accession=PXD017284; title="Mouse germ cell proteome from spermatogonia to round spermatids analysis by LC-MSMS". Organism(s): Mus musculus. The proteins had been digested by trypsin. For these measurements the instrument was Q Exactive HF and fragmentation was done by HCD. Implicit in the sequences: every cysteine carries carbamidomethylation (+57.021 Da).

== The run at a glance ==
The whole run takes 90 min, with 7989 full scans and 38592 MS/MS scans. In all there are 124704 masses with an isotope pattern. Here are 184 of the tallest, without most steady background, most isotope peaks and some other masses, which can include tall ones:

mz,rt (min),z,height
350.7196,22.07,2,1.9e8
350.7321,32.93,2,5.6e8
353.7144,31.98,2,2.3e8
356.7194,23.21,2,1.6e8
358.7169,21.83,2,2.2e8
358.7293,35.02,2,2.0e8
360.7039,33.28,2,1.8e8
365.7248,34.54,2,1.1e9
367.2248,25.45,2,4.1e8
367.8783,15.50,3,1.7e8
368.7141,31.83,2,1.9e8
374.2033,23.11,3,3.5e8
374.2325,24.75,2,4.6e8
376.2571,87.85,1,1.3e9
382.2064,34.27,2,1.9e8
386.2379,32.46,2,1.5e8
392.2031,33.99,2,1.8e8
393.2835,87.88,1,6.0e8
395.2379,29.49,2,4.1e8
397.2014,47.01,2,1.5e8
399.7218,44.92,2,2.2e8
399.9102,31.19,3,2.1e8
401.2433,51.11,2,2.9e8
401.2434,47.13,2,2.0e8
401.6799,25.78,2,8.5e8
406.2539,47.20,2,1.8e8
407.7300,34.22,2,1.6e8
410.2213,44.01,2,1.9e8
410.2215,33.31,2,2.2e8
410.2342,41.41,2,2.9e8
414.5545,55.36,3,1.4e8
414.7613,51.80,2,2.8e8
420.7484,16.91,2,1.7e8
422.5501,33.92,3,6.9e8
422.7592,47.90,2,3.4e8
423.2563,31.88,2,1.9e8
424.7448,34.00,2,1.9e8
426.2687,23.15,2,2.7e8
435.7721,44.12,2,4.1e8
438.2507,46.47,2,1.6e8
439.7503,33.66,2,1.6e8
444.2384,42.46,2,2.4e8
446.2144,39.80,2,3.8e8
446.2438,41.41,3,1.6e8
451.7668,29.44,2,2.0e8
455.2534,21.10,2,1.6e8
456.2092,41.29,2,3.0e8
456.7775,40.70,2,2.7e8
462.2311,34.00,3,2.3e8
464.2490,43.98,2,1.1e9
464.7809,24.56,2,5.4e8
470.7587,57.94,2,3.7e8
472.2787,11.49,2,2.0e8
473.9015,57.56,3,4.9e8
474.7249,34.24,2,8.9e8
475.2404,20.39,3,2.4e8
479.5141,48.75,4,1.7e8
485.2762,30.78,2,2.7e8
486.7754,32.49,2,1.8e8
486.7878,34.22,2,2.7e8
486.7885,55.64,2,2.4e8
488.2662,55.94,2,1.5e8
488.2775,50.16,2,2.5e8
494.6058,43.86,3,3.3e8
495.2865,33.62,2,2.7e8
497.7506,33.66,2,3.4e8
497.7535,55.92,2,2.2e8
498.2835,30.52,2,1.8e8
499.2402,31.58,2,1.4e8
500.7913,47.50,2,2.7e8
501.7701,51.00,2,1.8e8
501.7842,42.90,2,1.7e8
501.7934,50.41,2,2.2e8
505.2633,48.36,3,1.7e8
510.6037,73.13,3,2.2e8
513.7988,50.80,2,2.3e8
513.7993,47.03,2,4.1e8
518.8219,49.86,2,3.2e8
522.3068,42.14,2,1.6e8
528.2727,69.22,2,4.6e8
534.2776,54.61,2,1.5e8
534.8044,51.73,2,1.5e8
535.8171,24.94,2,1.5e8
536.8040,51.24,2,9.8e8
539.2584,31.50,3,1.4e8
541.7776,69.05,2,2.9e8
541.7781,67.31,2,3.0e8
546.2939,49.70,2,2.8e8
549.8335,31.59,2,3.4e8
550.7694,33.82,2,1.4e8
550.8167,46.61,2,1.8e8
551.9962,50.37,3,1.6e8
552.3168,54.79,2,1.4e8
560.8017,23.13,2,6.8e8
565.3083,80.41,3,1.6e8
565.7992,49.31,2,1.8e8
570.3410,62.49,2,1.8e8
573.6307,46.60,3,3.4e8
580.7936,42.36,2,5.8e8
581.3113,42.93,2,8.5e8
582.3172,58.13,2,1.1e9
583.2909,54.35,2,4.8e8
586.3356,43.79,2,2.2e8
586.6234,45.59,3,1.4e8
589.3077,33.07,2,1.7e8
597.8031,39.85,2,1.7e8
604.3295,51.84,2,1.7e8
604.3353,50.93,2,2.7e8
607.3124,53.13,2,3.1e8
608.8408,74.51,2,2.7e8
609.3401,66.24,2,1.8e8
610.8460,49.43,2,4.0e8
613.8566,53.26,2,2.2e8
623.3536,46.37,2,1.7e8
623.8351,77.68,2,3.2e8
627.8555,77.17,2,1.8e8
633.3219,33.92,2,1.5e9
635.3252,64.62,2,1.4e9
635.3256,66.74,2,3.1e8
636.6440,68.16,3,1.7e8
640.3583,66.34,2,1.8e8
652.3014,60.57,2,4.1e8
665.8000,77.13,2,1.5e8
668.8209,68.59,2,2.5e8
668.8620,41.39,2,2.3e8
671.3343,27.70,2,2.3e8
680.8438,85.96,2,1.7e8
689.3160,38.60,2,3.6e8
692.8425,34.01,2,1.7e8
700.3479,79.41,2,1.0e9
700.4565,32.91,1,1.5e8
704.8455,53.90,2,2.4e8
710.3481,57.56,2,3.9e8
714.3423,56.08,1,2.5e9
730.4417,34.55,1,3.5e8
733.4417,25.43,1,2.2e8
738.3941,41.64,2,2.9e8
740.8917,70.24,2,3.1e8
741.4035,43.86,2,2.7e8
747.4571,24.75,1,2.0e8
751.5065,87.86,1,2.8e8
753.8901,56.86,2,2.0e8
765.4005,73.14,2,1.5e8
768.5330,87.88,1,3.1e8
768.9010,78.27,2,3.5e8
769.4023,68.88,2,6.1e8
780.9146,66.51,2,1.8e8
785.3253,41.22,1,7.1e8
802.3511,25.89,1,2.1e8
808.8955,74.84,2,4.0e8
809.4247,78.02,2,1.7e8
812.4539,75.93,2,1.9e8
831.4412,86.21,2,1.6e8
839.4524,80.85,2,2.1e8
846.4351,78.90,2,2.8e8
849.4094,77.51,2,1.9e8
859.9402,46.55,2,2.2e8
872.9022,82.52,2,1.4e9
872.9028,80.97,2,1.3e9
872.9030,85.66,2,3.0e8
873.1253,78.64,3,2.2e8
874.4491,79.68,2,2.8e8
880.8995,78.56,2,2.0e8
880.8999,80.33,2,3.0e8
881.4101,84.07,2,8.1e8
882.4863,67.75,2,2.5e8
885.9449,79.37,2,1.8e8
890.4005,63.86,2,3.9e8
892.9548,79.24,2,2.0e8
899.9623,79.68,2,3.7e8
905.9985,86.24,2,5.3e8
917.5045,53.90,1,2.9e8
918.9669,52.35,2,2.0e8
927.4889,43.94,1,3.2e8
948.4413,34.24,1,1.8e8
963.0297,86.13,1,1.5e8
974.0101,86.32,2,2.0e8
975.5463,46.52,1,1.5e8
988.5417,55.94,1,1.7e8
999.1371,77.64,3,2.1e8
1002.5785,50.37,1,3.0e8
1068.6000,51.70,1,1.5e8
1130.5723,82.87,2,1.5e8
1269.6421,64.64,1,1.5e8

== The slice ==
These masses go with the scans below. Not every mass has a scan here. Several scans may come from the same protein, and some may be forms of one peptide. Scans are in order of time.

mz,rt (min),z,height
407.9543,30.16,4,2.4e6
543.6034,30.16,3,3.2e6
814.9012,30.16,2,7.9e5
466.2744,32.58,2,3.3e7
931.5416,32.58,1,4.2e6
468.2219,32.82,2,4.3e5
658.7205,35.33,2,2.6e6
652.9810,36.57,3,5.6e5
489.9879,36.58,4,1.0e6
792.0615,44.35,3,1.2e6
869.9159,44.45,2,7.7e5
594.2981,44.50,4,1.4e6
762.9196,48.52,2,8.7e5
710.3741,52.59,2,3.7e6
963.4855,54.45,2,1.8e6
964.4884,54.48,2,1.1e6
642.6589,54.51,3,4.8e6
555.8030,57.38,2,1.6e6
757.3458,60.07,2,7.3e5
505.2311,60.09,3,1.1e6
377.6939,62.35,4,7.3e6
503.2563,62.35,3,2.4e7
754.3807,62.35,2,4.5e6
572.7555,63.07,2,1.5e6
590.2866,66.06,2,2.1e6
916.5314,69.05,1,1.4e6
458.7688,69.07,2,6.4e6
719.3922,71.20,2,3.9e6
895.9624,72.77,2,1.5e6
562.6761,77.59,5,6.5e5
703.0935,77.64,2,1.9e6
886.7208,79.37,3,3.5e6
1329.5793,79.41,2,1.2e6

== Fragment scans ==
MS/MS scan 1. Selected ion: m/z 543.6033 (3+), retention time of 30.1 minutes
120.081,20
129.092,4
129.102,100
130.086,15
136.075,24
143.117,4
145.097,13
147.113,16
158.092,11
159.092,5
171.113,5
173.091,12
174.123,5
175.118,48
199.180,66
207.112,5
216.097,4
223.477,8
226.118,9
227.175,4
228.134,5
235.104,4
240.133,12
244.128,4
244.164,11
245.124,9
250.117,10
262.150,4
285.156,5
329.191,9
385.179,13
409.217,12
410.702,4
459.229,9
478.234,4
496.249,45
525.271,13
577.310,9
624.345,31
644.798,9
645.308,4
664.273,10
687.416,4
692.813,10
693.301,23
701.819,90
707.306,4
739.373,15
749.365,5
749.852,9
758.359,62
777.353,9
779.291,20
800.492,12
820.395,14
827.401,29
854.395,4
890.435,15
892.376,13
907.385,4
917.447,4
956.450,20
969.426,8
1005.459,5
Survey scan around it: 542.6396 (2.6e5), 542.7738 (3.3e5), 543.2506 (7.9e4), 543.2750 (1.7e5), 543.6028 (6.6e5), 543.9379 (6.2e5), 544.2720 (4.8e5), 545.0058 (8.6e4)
Shortlist: {"IINYRDDDKSFSR": "99%"}
Fragment ions: y1 (175.118), y2 (262.150), y3 (409.217), y4 (496.249), y5 (624.345), y6 (739.373), y7 (854.395), y8 (969.426), y10(2+) (644.798), y11(2+) (701.819), y12(2+) (758.359), b2 (227.175), b7 (890.435), b8 (1005.459), y1-17 (158.092), y2-17 (245.124), y11-18(2+) (692.813), y11-17(2+) (693.301), y12-17(2+) (749.852), a2 (199.180), int(IN) (228.134), int(DK) (244.128), imm(F) (120.081), imm(Y) (136.075)

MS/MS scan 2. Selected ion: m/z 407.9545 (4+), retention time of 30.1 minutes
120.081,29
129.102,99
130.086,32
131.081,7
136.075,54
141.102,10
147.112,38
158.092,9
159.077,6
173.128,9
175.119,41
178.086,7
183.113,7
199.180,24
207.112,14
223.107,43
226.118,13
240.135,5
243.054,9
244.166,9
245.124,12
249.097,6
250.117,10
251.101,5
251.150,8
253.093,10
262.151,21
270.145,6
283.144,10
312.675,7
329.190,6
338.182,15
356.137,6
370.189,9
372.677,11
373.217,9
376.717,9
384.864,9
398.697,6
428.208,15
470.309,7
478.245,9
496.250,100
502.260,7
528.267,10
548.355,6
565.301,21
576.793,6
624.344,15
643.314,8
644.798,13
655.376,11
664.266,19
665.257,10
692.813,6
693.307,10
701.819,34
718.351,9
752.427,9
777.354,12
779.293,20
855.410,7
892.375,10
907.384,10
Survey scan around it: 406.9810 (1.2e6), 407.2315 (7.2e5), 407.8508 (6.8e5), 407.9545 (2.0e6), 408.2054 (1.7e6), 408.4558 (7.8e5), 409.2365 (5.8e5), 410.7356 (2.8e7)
The same neutral mass as scan 1, in a different charge state and at about the same time. The peaks in common include scan 1's y1, y2, y4, y5, y10(2+) and y11(2+).
Shortlist: {"IINYRDDDKSFSR": "99%"}
Fragment ions: y1 (175.119), y2 (262.151), y4 (496.250), y5 (624.344), y5(2+) (312.675), y6(2+) (370.189), y10(2+) (644.798), y11(2+) (701.819), y1-17 (158.092), y2-17 (245.124), y4-18 (478.245), y11-18(2+) (692.813), y11-17(2+) (693.307), a2 (199.180), imm(F) (120.081), imm(Y) (136.075)

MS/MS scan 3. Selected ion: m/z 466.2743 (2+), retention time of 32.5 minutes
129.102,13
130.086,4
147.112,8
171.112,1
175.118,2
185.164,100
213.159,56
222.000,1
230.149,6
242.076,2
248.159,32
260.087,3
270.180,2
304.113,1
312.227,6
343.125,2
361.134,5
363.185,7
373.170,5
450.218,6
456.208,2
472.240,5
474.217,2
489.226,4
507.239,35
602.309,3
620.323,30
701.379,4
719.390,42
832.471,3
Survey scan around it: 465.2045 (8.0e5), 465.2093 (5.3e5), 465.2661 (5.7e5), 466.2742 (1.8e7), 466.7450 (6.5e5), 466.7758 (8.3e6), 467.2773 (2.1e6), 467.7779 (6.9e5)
Shortlist: {"VIVLGSDTK": "99%"}
Fragment ions: y1 (147.112), y2 (248.159), y3 (363.185), y4 (450.218), y5 (507.239), y6 (620.323), y7 (719.390), y8 (832.471), b2 (213.159), b3 (312.227), y1-18 (129.102), y1-17 (130.086), y2-18 (230.149), y5-18 (489.226), y6-18 (602.309), y7-18 (701.379), a2 (185.164), int(LG) (171.112), int(GSD-18) (242.076), int(GSD) (260.087), int(VLG) (270.180), int(SDT) (304.113), int(GSDT) (361.134), int(LGSD) (373.170)

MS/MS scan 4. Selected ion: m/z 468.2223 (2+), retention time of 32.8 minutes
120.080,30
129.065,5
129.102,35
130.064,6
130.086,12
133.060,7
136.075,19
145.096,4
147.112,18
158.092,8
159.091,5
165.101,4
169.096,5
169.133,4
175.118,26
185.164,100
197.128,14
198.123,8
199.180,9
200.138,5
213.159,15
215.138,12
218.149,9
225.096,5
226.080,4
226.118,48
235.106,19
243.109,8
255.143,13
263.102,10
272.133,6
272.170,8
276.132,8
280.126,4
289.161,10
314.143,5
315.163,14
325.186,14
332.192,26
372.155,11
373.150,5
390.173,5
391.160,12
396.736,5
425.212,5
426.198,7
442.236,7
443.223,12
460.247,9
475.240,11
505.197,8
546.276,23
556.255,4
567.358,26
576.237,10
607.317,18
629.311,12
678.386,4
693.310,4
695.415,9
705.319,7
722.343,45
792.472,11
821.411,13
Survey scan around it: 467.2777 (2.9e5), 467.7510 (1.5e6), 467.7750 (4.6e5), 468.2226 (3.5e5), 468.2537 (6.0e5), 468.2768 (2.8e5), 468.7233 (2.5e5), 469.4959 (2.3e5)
Shortlist: {"ELM(+15.99)AWNR": "90%"}
Fragment ions: y1 (175.118), y2 (289.161), y3 (475.240), y4 (546.276), y5 (693.310), y1-17 (158.092), y2-17 (272.133), y5-64 (629.311), b3-18 (372.155), a2 (215.138), imm(W) (159.091)

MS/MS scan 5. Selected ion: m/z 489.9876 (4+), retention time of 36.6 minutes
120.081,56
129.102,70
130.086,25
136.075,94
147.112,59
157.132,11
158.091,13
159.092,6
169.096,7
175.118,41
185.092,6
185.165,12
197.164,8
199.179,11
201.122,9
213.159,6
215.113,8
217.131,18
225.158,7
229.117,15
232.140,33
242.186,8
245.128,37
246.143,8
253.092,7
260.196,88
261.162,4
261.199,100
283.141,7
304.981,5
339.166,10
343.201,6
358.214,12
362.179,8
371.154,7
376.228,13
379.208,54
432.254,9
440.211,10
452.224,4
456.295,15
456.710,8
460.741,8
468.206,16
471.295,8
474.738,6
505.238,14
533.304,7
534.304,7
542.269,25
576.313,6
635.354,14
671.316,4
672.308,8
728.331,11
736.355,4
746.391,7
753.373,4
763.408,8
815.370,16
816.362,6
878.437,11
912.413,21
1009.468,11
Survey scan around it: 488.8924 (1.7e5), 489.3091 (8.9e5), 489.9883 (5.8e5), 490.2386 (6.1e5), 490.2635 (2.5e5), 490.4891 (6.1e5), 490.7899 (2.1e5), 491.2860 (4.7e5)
Shortlist: {"KLVHDMSHPPSGEYFGR": "99%"}
Fragment ions: y1 (175.118), y2 (232.140), y3 (379.208), y4 (542.269), y5 (671.316), y6 (728.331), y7 (815.370), y8 (912.413), y8(2+) (456.710), y9 (1009.468), y9(2+) (505.238), b2 (242.186), b8(2+) (474.738), y1-17 (158.091), y2-17 (215.113), y3-17 (362.179), b2-17 (225.158), b5-17 (576.313), int(PPSG) (339.166), int(PSGE) (371.154), int(PPSGE) (468.206), imm(F) (120.081), imm(Y) (136.075)

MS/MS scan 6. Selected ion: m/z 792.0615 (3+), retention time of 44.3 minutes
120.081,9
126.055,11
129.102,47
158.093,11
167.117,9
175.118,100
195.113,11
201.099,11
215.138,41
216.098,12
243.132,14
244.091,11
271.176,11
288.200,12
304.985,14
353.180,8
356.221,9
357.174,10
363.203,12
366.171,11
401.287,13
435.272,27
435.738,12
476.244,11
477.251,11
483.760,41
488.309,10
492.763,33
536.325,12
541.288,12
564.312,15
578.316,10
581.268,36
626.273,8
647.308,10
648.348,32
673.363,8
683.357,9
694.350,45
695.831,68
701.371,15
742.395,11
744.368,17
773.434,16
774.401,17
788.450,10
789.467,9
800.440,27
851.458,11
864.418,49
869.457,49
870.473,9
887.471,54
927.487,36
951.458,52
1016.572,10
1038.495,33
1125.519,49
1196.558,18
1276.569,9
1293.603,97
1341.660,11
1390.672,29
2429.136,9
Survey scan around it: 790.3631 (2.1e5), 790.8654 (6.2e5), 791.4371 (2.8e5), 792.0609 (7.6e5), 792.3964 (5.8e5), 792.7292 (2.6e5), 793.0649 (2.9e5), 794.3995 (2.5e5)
Shortlist: {"ELLAHHVSPPPASSSSECSLIR": "99%"}
Fragment ions: y1 (175.118), y2 (288.200), y3 (401.287), y5 (648.348), y7 (864.418), y8 (951.458), y9 (1038.495), y10 (1125.519), y11 (1196.558), y12 (1293.603), y12(2+) (647.308), y13 (1390.672), y13(2+) (695.831), y14(2+) (744.368), b2 (243.132), b3 (356.221), b5 (564.312), b6 (701.371), b7 (800.440), b8 (887.471), b9(2+) (492.763), b10(2+) (541.288), y1-17 (158.093), y2-17 (271.176), y12-17 (1276.569), b6-18 (683.357), b8-18 (869.457), b9-18(2+) (483.760), a2 (215.138), int(PP-28) (167.117), int(PP) (195.113), int(PPAS) (353.180), int(PPPA) (363.203), int(LLAH) (435.272)

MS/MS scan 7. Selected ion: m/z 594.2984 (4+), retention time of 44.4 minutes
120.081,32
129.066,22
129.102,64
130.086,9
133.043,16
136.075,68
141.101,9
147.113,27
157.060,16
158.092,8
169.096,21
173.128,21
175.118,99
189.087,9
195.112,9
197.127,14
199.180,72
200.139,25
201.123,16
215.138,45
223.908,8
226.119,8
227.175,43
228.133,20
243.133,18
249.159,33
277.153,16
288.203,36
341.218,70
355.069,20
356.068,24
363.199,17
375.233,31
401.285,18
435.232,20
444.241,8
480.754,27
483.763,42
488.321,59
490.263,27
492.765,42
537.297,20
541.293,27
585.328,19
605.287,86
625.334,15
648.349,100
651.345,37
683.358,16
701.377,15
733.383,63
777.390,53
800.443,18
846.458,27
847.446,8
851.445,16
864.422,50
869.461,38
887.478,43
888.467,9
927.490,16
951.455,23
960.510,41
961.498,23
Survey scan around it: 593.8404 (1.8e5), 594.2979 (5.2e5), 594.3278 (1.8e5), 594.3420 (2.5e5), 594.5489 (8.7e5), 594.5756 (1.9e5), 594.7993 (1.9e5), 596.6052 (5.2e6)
The same neutral mass as scan 6, in a different charge state and at about the same time. Recurring here: scan 6's b9(2+), b10(2+), y1, y2, y3, y5, y7 and y8.
Shortlist: {"ELLAHHVSPPPASSSSECSLIR": "99%"}
Fragment ions: y1 (175.118), y2 (288.203), y3 (401.285), y4 (488.321), y5 (648.349), y6 (777.390), y7 (864.422), y8 (951.455), b2 (243.133), b6 (701.377), b7 (800.443), b8 (887.478), b8(2+) (444.241), b9(2+) (492.765), b10(2+) (541.293), b12(2+) (625.334), y1-17 (158.092), b6-18 (683.358), b8-18 (869.461), b8-18(2+) (435.232), b9-18(2+) (483.763), a2 (215.138), int(PA-28) (141.101), int(PA) (169.096), int(SL-28) (173.128), int(PP) (195.112), int(LL-28) (199.180), int(SL) (201.123), int(LL) (227.175), imm(C(cam)) (133.043)

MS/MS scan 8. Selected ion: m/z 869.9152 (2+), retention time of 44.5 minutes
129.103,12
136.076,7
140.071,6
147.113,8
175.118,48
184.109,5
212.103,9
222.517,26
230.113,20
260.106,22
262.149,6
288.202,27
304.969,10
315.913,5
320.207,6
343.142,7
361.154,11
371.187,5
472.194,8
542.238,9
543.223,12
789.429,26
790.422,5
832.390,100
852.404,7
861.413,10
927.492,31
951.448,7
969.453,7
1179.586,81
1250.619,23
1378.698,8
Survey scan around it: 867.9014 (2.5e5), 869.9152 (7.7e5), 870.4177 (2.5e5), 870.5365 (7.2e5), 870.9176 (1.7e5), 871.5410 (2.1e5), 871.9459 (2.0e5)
Shortlist: {"QTMQAPLHPSWEASR": "99%"}
Fragment ions: y1 (175.118), y2 (262.149), y7 (832.390), y8 (969.453), y10 (1179.586), y11 (1250.619), y12 (1378.698), b2 (230.113), b3 (361.154), y8-18 (951.448), b2-18 (212.103), b3-18 (343.142), b4-17 (472.194), b5-18 (542.238), b5-17 (543.223), p-17(2+) (861.413), int(MQ) (260.106)

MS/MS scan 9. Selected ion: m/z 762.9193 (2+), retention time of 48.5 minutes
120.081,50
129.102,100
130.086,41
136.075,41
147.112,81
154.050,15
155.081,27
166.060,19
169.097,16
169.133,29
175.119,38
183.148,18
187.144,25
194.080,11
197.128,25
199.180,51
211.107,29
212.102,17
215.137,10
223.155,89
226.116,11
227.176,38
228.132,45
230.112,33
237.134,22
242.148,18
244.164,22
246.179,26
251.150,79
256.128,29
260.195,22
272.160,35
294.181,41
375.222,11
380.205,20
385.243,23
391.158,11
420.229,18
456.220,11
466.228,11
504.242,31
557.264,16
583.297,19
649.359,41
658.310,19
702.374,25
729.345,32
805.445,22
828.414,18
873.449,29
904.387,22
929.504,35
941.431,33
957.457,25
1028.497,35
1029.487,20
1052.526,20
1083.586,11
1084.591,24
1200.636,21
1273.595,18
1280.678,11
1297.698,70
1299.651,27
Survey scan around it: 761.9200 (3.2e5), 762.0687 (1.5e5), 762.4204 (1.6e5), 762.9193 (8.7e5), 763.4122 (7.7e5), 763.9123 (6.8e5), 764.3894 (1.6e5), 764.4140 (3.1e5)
Shortlist: {"VQPGTLNLNNEVVK": "90%"}
Fragment ions: y1 (147.112), y2 (246.179), y6 (702.374), y8 (929.504), y11 (1200.636), y12 (1297.698), y12(2+) (649.359), b2 (228.132), y1-18 (129.102), y1-17 (130.086), y12-17 (1280.678), b2-17 (211.107), b5-17 (466.228), b8-18 (805.445), int(PGT) (256.128), int(GTL) (272.160), int(NLNN) (456.220)

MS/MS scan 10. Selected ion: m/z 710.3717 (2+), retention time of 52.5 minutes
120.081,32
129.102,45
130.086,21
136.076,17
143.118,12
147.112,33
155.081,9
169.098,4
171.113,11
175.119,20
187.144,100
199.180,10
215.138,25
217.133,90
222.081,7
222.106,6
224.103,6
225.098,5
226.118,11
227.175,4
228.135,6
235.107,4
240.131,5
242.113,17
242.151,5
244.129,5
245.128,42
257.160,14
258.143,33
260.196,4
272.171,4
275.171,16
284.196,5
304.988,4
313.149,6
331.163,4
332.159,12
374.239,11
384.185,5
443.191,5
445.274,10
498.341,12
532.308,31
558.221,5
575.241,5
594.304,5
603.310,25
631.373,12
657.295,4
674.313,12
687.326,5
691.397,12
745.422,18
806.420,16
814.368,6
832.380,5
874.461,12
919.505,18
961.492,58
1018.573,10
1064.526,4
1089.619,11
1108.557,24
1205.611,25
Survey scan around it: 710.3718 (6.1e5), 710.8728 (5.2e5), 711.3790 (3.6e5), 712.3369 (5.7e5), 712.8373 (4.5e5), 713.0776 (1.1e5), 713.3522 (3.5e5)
Shortlist: {"TLPFSENVSAVQK": "99%"}
Fragment ions: y1 (147.112), y2 (275.171), y3 (374.239), y4 (445.274), y5 (532.308), y6 (631.373), y7 (745.422), y8 (874.461), y9 (961.492), y10 (1108.557), y11 (1205.611), y11(2+) (603.310), b2 (215.138), y1-18 (129.102), y1-17 (130.086), y2-18 (257.160), y2-17 (258.143), y11-18(2+) (594.304), a2 (187.144), a3 (284.196), int(AV-28) (143.118), int(AV) (171.113), int(PF-28) (217.133), int(VQ) (228.135), int(FS) (235.107), int(PF) (245.128), int(PFS) (332.159), int(PFSEN) (575.241), int(PFSENV) (674.313), imm(F) (120.081)

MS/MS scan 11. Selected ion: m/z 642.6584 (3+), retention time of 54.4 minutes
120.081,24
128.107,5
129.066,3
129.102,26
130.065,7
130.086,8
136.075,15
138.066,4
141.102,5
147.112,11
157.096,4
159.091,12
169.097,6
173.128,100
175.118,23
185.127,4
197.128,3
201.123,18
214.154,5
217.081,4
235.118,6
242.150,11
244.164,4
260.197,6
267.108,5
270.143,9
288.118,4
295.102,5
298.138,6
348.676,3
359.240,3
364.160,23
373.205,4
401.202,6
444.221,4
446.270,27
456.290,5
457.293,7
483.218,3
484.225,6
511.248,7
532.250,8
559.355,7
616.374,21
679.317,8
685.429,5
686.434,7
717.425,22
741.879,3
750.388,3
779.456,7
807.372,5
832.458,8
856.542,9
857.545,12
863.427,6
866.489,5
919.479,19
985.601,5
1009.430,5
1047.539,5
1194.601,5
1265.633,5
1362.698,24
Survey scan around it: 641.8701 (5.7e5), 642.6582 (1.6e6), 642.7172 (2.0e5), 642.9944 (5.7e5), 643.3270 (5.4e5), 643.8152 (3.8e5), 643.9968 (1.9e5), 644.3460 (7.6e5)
Shortlist: {"SLPEHPAFQSDTGISALR": "99%"}
Fragment ions: y1 (175.118), y3 (359.240), y4 (446.270), y5 (559.355), y6 (616.374), y7 (717.425), y8 (832.458), y9 (919.479), y10 (1047.539), y11 (1194.601), y12 (1265.633), y13 (1362.698), y14(2+) (750.388), y16(2+) (863.427), b2 (201.123), a2 (173.128), int(PA-28) (141.102), int(PA) (169.097), int(AL) (185.127), int(DT) (217.081), int(HP) (235.118), int(EH) (267.108), int(PEH) (364.160), int(PAFQ) (444.221), int(PEHPA) (532.250), int(PEHPAF) (679.317), imm(F) (120.081)

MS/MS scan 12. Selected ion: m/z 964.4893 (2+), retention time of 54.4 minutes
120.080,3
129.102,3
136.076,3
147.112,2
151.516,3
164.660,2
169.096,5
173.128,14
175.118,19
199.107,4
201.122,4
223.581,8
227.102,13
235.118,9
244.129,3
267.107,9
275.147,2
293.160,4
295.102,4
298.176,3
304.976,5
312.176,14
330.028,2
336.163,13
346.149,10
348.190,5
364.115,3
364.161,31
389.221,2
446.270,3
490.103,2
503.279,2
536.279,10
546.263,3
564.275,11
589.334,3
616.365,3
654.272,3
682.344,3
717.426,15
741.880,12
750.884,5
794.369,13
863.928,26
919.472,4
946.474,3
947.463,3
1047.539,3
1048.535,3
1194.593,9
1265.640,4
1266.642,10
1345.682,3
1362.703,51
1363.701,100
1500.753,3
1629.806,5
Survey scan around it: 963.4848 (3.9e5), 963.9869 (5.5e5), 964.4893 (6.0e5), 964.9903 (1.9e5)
Shortlist: {"SLPEHPAFQSDTGISALR with an M+2 precursor": "98%"}
Fragment ions: y1 (175.118), y4 (446.270), y7 (717.426), y9 (919.472), y10 (1047.539), y11 (1194.593), y12 (1265.640), y13 (1362.703), b2 (201.122), b3 (298.176), b5 (564.275), y13-17 (1345.682), y14-17(2+) (741.880), b5-18 (546.263), a2 (173.128), a5 (536.279), int(PEH-18) (346.149), int(PEH) (364.161), imm(F) (120.080), y10 iso1 (1048.535), y12 iso1 (1266.642), y13 iso1 (1363.701)

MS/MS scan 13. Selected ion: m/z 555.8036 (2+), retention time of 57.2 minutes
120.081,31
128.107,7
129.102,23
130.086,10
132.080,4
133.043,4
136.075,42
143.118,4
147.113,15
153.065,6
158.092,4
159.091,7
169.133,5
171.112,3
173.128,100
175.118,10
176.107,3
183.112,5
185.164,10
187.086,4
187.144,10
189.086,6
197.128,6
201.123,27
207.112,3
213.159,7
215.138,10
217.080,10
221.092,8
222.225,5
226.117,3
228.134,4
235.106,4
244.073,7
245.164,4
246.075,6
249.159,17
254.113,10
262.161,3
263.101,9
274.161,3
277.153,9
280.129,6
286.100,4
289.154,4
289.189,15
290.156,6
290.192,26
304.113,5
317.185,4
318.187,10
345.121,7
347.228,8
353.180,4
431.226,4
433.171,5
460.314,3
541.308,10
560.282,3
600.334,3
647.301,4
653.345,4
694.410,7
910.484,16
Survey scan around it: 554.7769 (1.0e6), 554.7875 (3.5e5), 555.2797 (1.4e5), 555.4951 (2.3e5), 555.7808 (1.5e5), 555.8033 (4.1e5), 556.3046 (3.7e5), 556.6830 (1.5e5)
Shortlist: {"SISESFLTVK": "99%"}
Fragment ions: y1 (147.113), y3 (347.228), y4 (460.314), y6 (694.410), y8 (910.484), b2 (201.123), y1-18 (129.102), y1-17 (130.086), b2-18 (183.112), a2 (173.128), int(SES-18) (286.100), int(SES) (304.113), imm(F) (120.081)

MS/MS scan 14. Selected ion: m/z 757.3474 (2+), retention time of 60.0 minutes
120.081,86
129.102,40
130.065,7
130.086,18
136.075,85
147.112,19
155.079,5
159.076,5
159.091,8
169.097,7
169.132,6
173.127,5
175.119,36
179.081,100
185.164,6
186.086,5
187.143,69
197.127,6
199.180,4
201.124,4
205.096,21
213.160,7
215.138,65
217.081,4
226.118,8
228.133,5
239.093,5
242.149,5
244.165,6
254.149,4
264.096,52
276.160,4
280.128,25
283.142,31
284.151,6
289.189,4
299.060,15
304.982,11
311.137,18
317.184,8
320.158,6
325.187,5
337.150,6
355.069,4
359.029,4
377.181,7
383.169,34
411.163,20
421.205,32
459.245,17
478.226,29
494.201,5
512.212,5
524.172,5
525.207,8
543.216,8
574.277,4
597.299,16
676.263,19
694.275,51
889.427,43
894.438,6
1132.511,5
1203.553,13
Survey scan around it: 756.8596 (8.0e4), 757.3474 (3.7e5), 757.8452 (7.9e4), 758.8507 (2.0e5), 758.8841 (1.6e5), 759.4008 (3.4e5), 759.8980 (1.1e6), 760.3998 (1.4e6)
Shortlist: {"YFANEPFADFHR": "90%"}
Fragment ions: y1 (175.119), y3 (459.245), y4 (574.277), y7 (889.427), y9 (1132.511), y10 (1203.553), b2 (311.137), a2 (283.142), imm(F) (120.081), imm(Y) (136.075)

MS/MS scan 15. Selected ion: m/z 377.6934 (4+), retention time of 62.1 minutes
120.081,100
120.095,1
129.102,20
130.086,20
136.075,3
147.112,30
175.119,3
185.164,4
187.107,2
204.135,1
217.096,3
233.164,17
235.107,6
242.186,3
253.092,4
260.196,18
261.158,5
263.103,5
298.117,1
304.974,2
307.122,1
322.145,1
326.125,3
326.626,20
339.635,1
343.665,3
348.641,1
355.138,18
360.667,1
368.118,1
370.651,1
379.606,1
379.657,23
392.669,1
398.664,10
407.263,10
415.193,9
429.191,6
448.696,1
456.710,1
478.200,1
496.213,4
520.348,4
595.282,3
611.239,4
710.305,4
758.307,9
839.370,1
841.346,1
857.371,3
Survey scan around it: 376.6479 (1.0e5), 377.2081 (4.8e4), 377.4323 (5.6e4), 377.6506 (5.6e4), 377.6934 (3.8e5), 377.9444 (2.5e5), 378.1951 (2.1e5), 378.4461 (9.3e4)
Shortlist: {"FDKDHDVMLFLK": "99%"}
Fragment ions: y1 (147.112), y2 (260.196), y3 (407.263), y3(2+) (204.135), y4 (520.348), b2 (263.103), b5(2+) (322.145), b6 (758.307), b6(2+) (379.657), b7 (857.371), b7(2+) (429.191), y1-18 (129.102), y1-17 (130.086), y2-18 (242.186), b6-18(2+) (370.651), b7-18 (839.370), a2 (235.107), int(LF-28) (233.164), int(DH) (253.092), int(LF) (261.158), int(DHD) (368.118), int(DKDH) (496.213), imm(F) (120.081)

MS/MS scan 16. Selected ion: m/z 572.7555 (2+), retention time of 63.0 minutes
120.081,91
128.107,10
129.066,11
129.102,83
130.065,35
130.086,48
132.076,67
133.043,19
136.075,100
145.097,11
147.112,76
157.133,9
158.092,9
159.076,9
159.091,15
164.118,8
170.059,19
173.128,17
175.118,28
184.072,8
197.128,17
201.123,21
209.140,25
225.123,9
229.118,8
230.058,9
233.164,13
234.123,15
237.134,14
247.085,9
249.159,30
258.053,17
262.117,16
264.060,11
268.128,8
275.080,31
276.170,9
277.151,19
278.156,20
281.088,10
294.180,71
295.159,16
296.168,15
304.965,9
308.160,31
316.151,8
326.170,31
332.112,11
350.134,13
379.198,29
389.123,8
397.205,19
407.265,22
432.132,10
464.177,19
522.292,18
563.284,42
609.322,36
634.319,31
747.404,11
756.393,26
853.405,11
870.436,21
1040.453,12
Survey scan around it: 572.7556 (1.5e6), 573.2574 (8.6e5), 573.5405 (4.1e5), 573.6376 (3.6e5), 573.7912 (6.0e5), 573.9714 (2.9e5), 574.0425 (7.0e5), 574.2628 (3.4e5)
Shortlist: {"NCNFSDIFK": "99%"}
Fragment ions: y1 (147.112), y2 (294.180), y3 (407.265), y4 (522.292), y5 (609.322), y6 (756.393), y7 (870.436), b2 (275.080), b3 (389.123), y1-18 (129.102), y1-17 (130.086), y2-18 (276.170), y2-17 (277.151), y7-17 (853.405), b2-17 (258.053), a2 (247.085), int(SDI) (316.151), int(FSD) (350.134), int(NFSD) (464.177), imm(F) (120.081), imm(C(cam)) (133.043)

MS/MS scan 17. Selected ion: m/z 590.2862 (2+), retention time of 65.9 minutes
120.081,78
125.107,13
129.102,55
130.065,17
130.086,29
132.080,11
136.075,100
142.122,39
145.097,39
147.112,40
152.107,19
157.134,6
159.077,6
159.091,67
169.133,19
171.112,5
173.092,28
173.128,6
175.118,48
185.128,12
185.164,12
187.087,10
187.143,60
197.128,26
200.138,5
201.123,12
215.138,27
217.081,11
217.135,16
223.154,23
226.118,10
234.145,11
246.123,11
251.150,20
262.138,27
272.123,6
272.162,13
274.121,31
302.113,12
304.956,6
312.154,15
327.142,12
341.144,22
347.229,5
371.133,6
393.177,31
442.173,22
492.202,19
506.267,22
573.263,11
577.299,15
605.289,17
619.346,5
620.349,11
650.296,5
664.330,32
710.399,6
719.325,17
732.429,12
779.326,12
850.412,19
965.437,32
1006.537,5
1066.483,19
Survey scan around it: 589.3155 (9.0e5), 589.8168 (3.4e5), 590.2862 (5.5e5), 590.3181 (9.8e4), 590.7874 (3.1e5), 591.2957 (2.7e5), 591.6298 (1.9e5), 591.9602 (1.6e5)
Shortlist: {"LTDWSALMDK": "99%"}
Fragment ions: y1 (147.112), y2 (262.138), y3 (393.177), y4 (506.267), y5 (577.299), y6 (664.330), y7 (850.412), y8 (965.437), y9 (1066.483), b2 (215.138), y1-18 (129.102), y1-17 (130.086), b2-18 (197.128), b3-18 (312.154), a2 (187.143), int(SAL) (272.162), imm(W) (159.091)

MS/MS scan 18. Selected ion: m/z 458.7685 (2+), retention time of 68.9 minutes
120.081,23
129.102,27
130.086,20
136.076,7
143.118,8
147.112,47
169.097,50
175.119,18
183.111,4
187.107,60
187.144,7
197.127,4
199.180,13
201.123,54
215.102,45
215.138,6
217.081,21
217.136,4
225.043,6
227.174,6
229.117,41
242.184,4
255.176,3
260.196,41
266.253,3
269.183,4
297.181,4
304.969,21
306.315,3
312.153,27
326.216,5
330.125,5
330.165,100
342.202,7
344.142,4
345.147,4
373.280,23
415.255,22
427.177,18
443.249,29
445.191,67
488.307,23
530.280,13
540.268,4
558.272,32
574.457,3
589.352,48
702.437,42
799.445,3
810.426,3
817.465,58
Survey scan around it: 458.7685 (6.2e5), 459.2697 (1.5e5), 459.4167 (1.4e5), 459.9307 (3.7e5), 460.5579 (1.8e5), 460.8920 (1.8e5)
Shortlist: {"VDITDLIK": "99%"}
Fragment ions: y1 (147.112), y2 (260.196), y3 (373.280), y4 (488.307), y5 (589.352), y6 (702.437), y7 (817.465), b2 (215.102), y1-18 (129.102), y1-17 (130.086), y2-18 (242.184), a2 (187.107), int(DIT-18) (312.153), int(DIT) (330.165), int(DLI) (342.202), int(ITDL) (443.249), int(DITD) (445.191)

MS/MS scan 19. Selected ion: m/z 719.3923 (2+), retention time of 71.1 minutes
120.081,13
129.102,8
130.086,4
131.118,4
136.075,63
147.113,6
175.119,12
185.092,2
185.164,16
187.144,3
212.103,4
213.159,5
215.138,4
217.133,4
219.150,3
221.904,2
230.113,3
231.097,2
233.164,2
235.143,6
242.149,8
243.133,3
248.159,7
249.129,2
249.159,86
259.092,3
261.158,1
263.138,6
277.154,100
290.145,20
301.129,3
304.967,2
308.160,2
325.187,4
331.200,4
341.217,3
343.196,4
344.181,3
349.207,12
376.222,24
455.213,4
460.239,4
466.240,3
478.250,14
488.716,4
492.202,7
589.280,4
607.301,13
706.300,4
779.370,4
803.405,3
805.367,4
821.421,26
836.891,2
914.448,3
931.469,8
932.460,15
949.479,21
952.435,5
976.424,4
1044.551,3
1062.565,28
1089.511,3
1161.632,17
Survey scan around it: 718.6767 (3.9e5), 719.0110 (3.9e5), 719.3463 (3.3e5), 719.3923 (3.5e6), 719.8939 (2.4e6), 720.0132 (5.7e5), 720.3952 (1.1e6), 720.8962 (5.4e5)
Shortlist: {"LYVIQTLEETTK": "99%"}
Fragment ions: y1 (147.113), y2 (248.159), y3 (349.207), y4 (478.250), y7 (821.421), y8 (949.479), y9 (1062.565), y10 (1161.632), b2 (277.154), b3 (376.222), y1-18 (129.102), y1-17 (130.086), y3-18 (331.200), y4-18 (460.239), y5-18 (589.280), y7-18 (803.405), y8-18 (931.469), y8-17 (932.460), y8-18(2+) (466.240), y9-18 (1044.551), a2 (249.159), int(VI-28) (185.164), int(TL-28) (187.144), int(QT-18) (212.103), int(VI) (213.159), int(TL) (215.138), int(QT) (230.113), int(ET) (231.097), int(YV-28) (235.143), int(IQ) (242.149), int(LE) (243.133), int(EE) (259.092), int(YV) (263.138), int(IQT-18) (325.187), int(VIQ) (341.217), int(IQT) (343.196), int(TLE) (344.181), imm(Y) (136.075)

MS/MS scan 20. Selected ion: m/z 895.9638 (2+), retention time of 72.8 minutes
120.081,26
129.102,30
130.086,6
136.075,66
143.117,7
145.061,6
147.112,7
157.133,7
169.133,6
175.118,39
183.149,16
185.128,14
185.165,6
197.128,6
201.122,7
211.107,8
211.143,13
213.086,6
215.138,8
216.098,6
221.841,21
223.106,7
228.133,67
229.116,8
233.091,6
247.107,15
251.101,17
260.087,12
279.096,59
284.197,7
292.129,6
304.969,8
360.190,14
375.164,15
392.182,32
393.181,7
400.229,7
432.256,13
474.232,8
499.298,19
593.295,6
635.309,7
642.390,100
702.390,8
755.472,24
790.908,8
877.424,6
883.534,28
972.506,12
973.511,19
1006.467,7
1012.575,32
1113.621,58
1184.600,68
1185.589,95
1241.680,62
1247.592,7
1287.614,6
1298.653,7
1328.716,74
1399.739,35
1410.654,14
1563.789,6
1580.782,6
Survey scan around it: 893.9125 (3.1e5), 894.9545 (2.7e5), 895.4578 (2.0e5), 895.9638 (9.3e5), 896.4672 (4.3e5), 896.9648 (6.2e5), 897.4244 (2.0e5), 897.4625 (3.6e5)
Shortlist: {"YDLASGATEQLPLSGLR": "99%"}
Fragment ions: y1 (175.118), y4 (432.256), y6 (642.390), y7 (755.472), y8 (883.534), y9 (1012.575), y10 (1113.621), y12 (1241.680), y13 (1328.716), y14 (1399.739), b2 (279.096), b3 (392.182), a2 (251.101), int(SG) (145.061), int(LA-28) (157.133), int(LP-28) (183.149), int(LA) (185.128), int(LS) (201.122), int(LP) (211.143), int(ASG) (216.098), int(DL) (229.116), imm(Y) (136.075)

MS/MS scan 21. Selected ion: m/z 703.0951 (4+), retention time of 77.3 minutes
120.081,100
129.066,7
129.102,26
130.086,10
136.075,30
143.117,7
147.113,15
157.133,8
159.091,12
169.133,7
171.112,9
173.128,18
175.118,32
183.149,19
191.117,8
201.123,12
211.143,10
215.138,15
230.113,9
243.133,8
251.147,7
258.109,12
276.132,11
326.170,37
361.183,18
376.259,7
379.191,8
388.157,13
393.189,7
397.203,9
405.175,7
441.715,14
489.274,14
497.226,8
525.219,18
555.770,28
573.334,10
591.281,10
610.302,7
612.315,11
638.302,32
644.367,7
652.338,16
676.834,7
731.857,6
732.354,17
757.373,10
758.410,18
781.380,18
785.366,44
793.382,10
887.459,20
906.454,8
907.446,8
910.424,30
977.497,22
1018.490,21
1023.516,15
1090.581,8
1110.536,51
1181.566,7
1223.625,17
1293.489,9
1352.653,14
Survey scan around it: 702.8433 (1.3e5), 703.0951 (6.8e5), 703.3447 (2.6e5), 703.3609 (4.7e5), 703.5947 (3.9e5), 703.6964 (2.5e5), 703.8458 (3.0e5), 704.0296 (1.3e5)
Shortlist: {"SYHHLFPLDAFQEISLEEYKGER with an M+1 precursor": "99%"}
Fragment ions: y1 (175.118), y3 (361.183), y4 (489.274), y5 (652.338), y6 (781.380), y7 (910.424), y8 (1023.516), y10 (1223.625), y10(2+) (612.315), y11 (1352.653), y11(2+) (676.834), b3 (388.157), b4 (525.219), b5 (638.302), b6 (785.366), b6(2+) (393.189), b7(2+) (441.715), b9 (1110.536), b9(2+) (555.770), b10 (1181.566), b10(2+) (591.281), b13(2+) (793.382), y12-18(2+) (731.857), y12-17(2+) (732.354), b8-18 (977.497), a4 (497.226), a6 (757.373), int(IS-28) (173.128), int(PL-28) (183.149), int(IS) (201.123), int(PL) (211.143), int(EI-28) (215.138), int(QE-28) (230.113), int(EI) (243.133), int(HL) (251.147), int(QE) (258.109), int(FQ) (276.132), int(PLD) (326.170), int(FQE) (405.175), imm(F) (120.081), imm(Y) (136.075)

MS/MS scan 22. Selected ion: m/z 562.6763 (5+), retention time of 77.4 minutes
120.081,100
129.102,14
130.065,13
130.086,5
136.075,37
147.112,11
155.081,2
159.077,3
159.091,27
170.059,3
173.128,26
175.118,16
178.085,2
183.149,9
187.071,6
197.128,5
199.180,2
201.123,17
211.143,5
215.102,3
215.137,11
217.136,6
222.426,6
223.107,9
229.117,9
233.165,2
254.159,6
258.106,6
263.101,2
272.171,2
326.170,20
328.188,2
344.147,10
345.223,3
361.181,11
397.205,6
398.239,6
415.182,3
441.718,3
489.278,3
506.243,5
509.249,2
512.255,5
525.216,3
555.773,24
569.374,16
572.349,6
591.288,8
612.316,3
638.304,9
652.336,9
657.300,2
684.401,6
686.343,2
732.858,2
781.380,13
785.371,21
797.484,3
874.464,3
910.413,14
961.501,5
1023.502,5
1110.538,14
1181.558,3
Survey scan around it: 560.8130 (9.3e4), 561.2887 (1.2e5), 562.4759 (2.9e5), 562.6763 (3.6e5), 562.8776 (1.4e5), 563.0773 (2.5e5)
Shortlist: {"SYHHLFPLDAFQEISLEEYKGER with an M+1 precursor": "99%"}
Fragment ions: y1 (175.118), y3 (361.181), y4 (489.278), y5 (652.336), y6 (781.380), y7 (910.413), y8 (1023.502), y8(2+) (512.255), y10(2+) (612.316), b4 (525.216), b5 (638.304), b6 (785.371), b7(2+) (441.718), b9 (1110.538), b9(2+) (555.773), b10 (1181.558), b10(2+) (591.288), a2 (223.107), int(DA-28) (159.077), int(IS-28) (173.128), int(PL-28) (183.149), int(DA) (187.071), int(IS) (201.123), int(PL) (211.143), int(LD) (229.117), int(QE) (258.106), int(PLD) (326.170), int(PLDA) (397.205), imm(F) (120.081), imm(Y) (136.075)

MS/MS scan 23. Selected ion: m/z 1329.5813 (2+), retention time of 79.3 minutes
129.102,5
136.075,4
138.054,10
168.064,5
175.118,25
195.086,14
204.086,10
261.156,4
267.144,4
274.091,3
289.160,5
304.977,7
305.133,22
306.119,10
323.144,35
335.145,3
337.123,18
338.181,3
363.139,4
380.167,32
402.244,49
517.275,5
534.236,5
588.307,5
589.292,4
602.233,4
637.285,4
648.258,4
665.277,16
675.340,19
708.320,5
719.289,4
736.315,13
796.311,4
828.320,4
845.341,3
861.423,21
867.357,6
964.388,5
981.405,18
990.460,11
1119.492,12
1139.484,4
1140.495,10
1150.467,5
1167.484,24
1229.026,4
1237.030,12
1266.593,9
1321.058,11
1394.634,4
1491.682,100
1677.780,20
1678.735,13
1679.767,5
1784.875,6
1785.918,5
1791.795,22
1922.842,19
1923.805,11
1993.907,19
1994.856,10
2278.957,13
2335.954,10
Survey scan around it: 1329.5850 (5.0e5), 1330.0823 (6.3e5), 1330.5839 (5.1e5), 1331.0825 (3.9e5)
Shortlist: {"ANHGPGMAMNWPQFEEWSADLNR": "98%"}
Fragment ions: y1 (175.118), y2 (289.160), y3 (402.244), y4 (517.275), y5 (588.307), y6 (675.340), y7 (861.423), y8 (990.460), y9 (1119.492), y10 (1266.593), y11 (1394.634), y12 (1491.682), y13 (1677.780), y14 (1791.795), y15 (1922.842), y16 (1993.907), y19 (2278.957), y21(2+) (1237.030), b3 (323.144), b4 (380.167), b6 (534.236), b7 (665.277), b8 (736.315), b9 (867.357), b10 (981.405), b11 (1167.484), b3-18 (305.133), b3-17 (306.119), b4-17 (363.139), b7-17 (648.258), b8-17 (719.289), b10-17 (964.388), b11-17 (1150.467), a7 (637.285), a8 (708.320), a11 (1139.484), p-17(2+) (1321.058), int(HG) (195.086)

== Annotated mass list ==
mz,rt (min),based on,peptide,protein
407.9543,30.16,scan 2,IINYRDDDKSFSR,Usp7
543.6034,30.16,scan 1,IINYRDDDKSFSR,Usp7
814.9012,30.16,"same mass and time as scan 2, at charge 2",IINYRDDDKSFSR,Usp7
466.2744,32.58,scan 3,VIVLGSDTK,Tktl1
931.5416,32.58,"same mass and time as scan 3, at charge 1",VIVLGSDTK,Tktl1
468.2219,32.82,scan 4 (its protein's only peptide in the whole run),ELM(+15.99)AWNR,Mrps26 (rests on one peptide)
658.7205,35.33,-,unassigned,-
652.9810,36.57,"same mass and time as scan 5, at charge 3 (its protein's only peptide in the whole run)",KLVHDMSHPPSGEYFGR,Trip6 (rests on one peptide)
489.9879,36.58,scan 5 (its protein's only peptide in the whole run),KLVHDMSHPPSGEYFGR,Trip6 (rests on one peptide)
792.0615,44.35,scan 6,ELLAHHVSPPPASSSSECSLIR,Gtf2h2
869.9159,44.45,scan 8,QTMQAPLHPSWEASR,Srfbp1
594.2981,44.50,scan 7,ELLAHHVSPPPASSSSECSLIR,Gtf2h2
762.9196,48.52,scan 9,VQPGTLNLNNEVVK,Srfbp1
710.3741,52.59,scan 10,TLPFSENVSAVQK,Pkn2
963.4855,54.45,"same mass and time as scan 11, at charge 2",SLPEHPAFQSDTGISALR,Tbc1d8b
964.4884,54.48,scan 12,SLPEHPAFQSDTGISALR with an M+2 precursor,Tbc1d8b
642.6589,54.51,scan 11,SLPEHPAFQSDTGISALR,Tbc1d8b
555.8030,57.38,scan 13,SISESFLTVK,Ssh2
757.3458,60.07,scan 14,YFANEPFADFHR,Sorl1
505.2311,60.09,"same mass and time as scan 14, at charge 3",YFANEPFADFHR,Sorl1
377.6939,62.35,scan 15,FDKDHDVMLFLK,Usp7
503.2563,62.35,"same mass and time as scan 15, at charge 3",FDKDHDVMLFLK,Usp7
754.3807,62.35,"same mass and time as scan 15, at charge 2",FDKDHDVMLFLK,Usp7
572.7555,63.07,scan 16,NCNFSDIFK,Tktl1
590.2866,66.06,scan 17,LTDWSALMDK,Pkn2
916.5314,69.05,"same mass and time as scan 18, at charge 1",VDITDLIK,Tbc1d8b
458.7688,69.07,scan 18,VDITDLIK,Tbc1d8b
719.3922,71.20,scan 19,LYVIQTLEETTK,Tbc1d8b
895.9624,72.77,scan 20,YDLASGATEQLPLSGLR,Sorl1
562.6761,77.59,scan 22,SYHHLFPLDAFQEISLEEYKGER with an M+1 precursor,Gtf2h2
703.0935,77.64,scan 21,SYHHLFPLDAFQEISLEEYKGER with an M+1 precursor,Gtf2h2
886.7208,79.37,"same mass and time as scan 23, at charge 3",ANHGPGMAMNWPQFEEWSADLNR,Pacsin2
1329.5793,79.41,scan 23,ANHGPGMAMNWPQFEEWSADLNR,Pacsin2

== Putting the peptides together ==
- Scans 1, 2 and 15: 2 peptides of Ubiquitin carboxyl-terminal hydrolase 7 (Usp7, Q6A4J8). These scans cover residues 141-153 and 680-691 of its 1103 residues.
- Scans 3 and 16: 2 peptides of Transketolase-like protein 1 (Tktl1, Q99MX0). These scans cover residues 308-325 of its 595 residues.
- Scans 6, 7, 21 and 22: 2 peptides of General transcription factor IIH subunit 2 (Gtf2h2, Q9JIB4). These scans cover residues 230-251 and 322-344 of its 396 residues.
- Scans 8 and 9: 2 peptides of Serum response factor-binding protein 1 (Srfbp1, Q9CZ91). These scans cover residues 12-25 and 406-420 of its 441 residues.
- Scans 10 and 17: 2 peptides of Serine/threonine-protein kinase N2 (Pkn2, Q8BWW9). These scans cover residues 21-33 and 917-926 of its 983 residues.
- Scans 11, 12, 18 and 19: 3 peptides of TBC1 domain family member 8B (Tbc1d8b, A3KGB4). These scans cover residues 538-555, 739-746 and 769-780 of its 1114 residues.
- Scans 14 and 20: 2 peptides of Sortilin-related receptor (Sorl1, O88307). These scans cover residues 405-416 and 772-788 of its 2215 residues.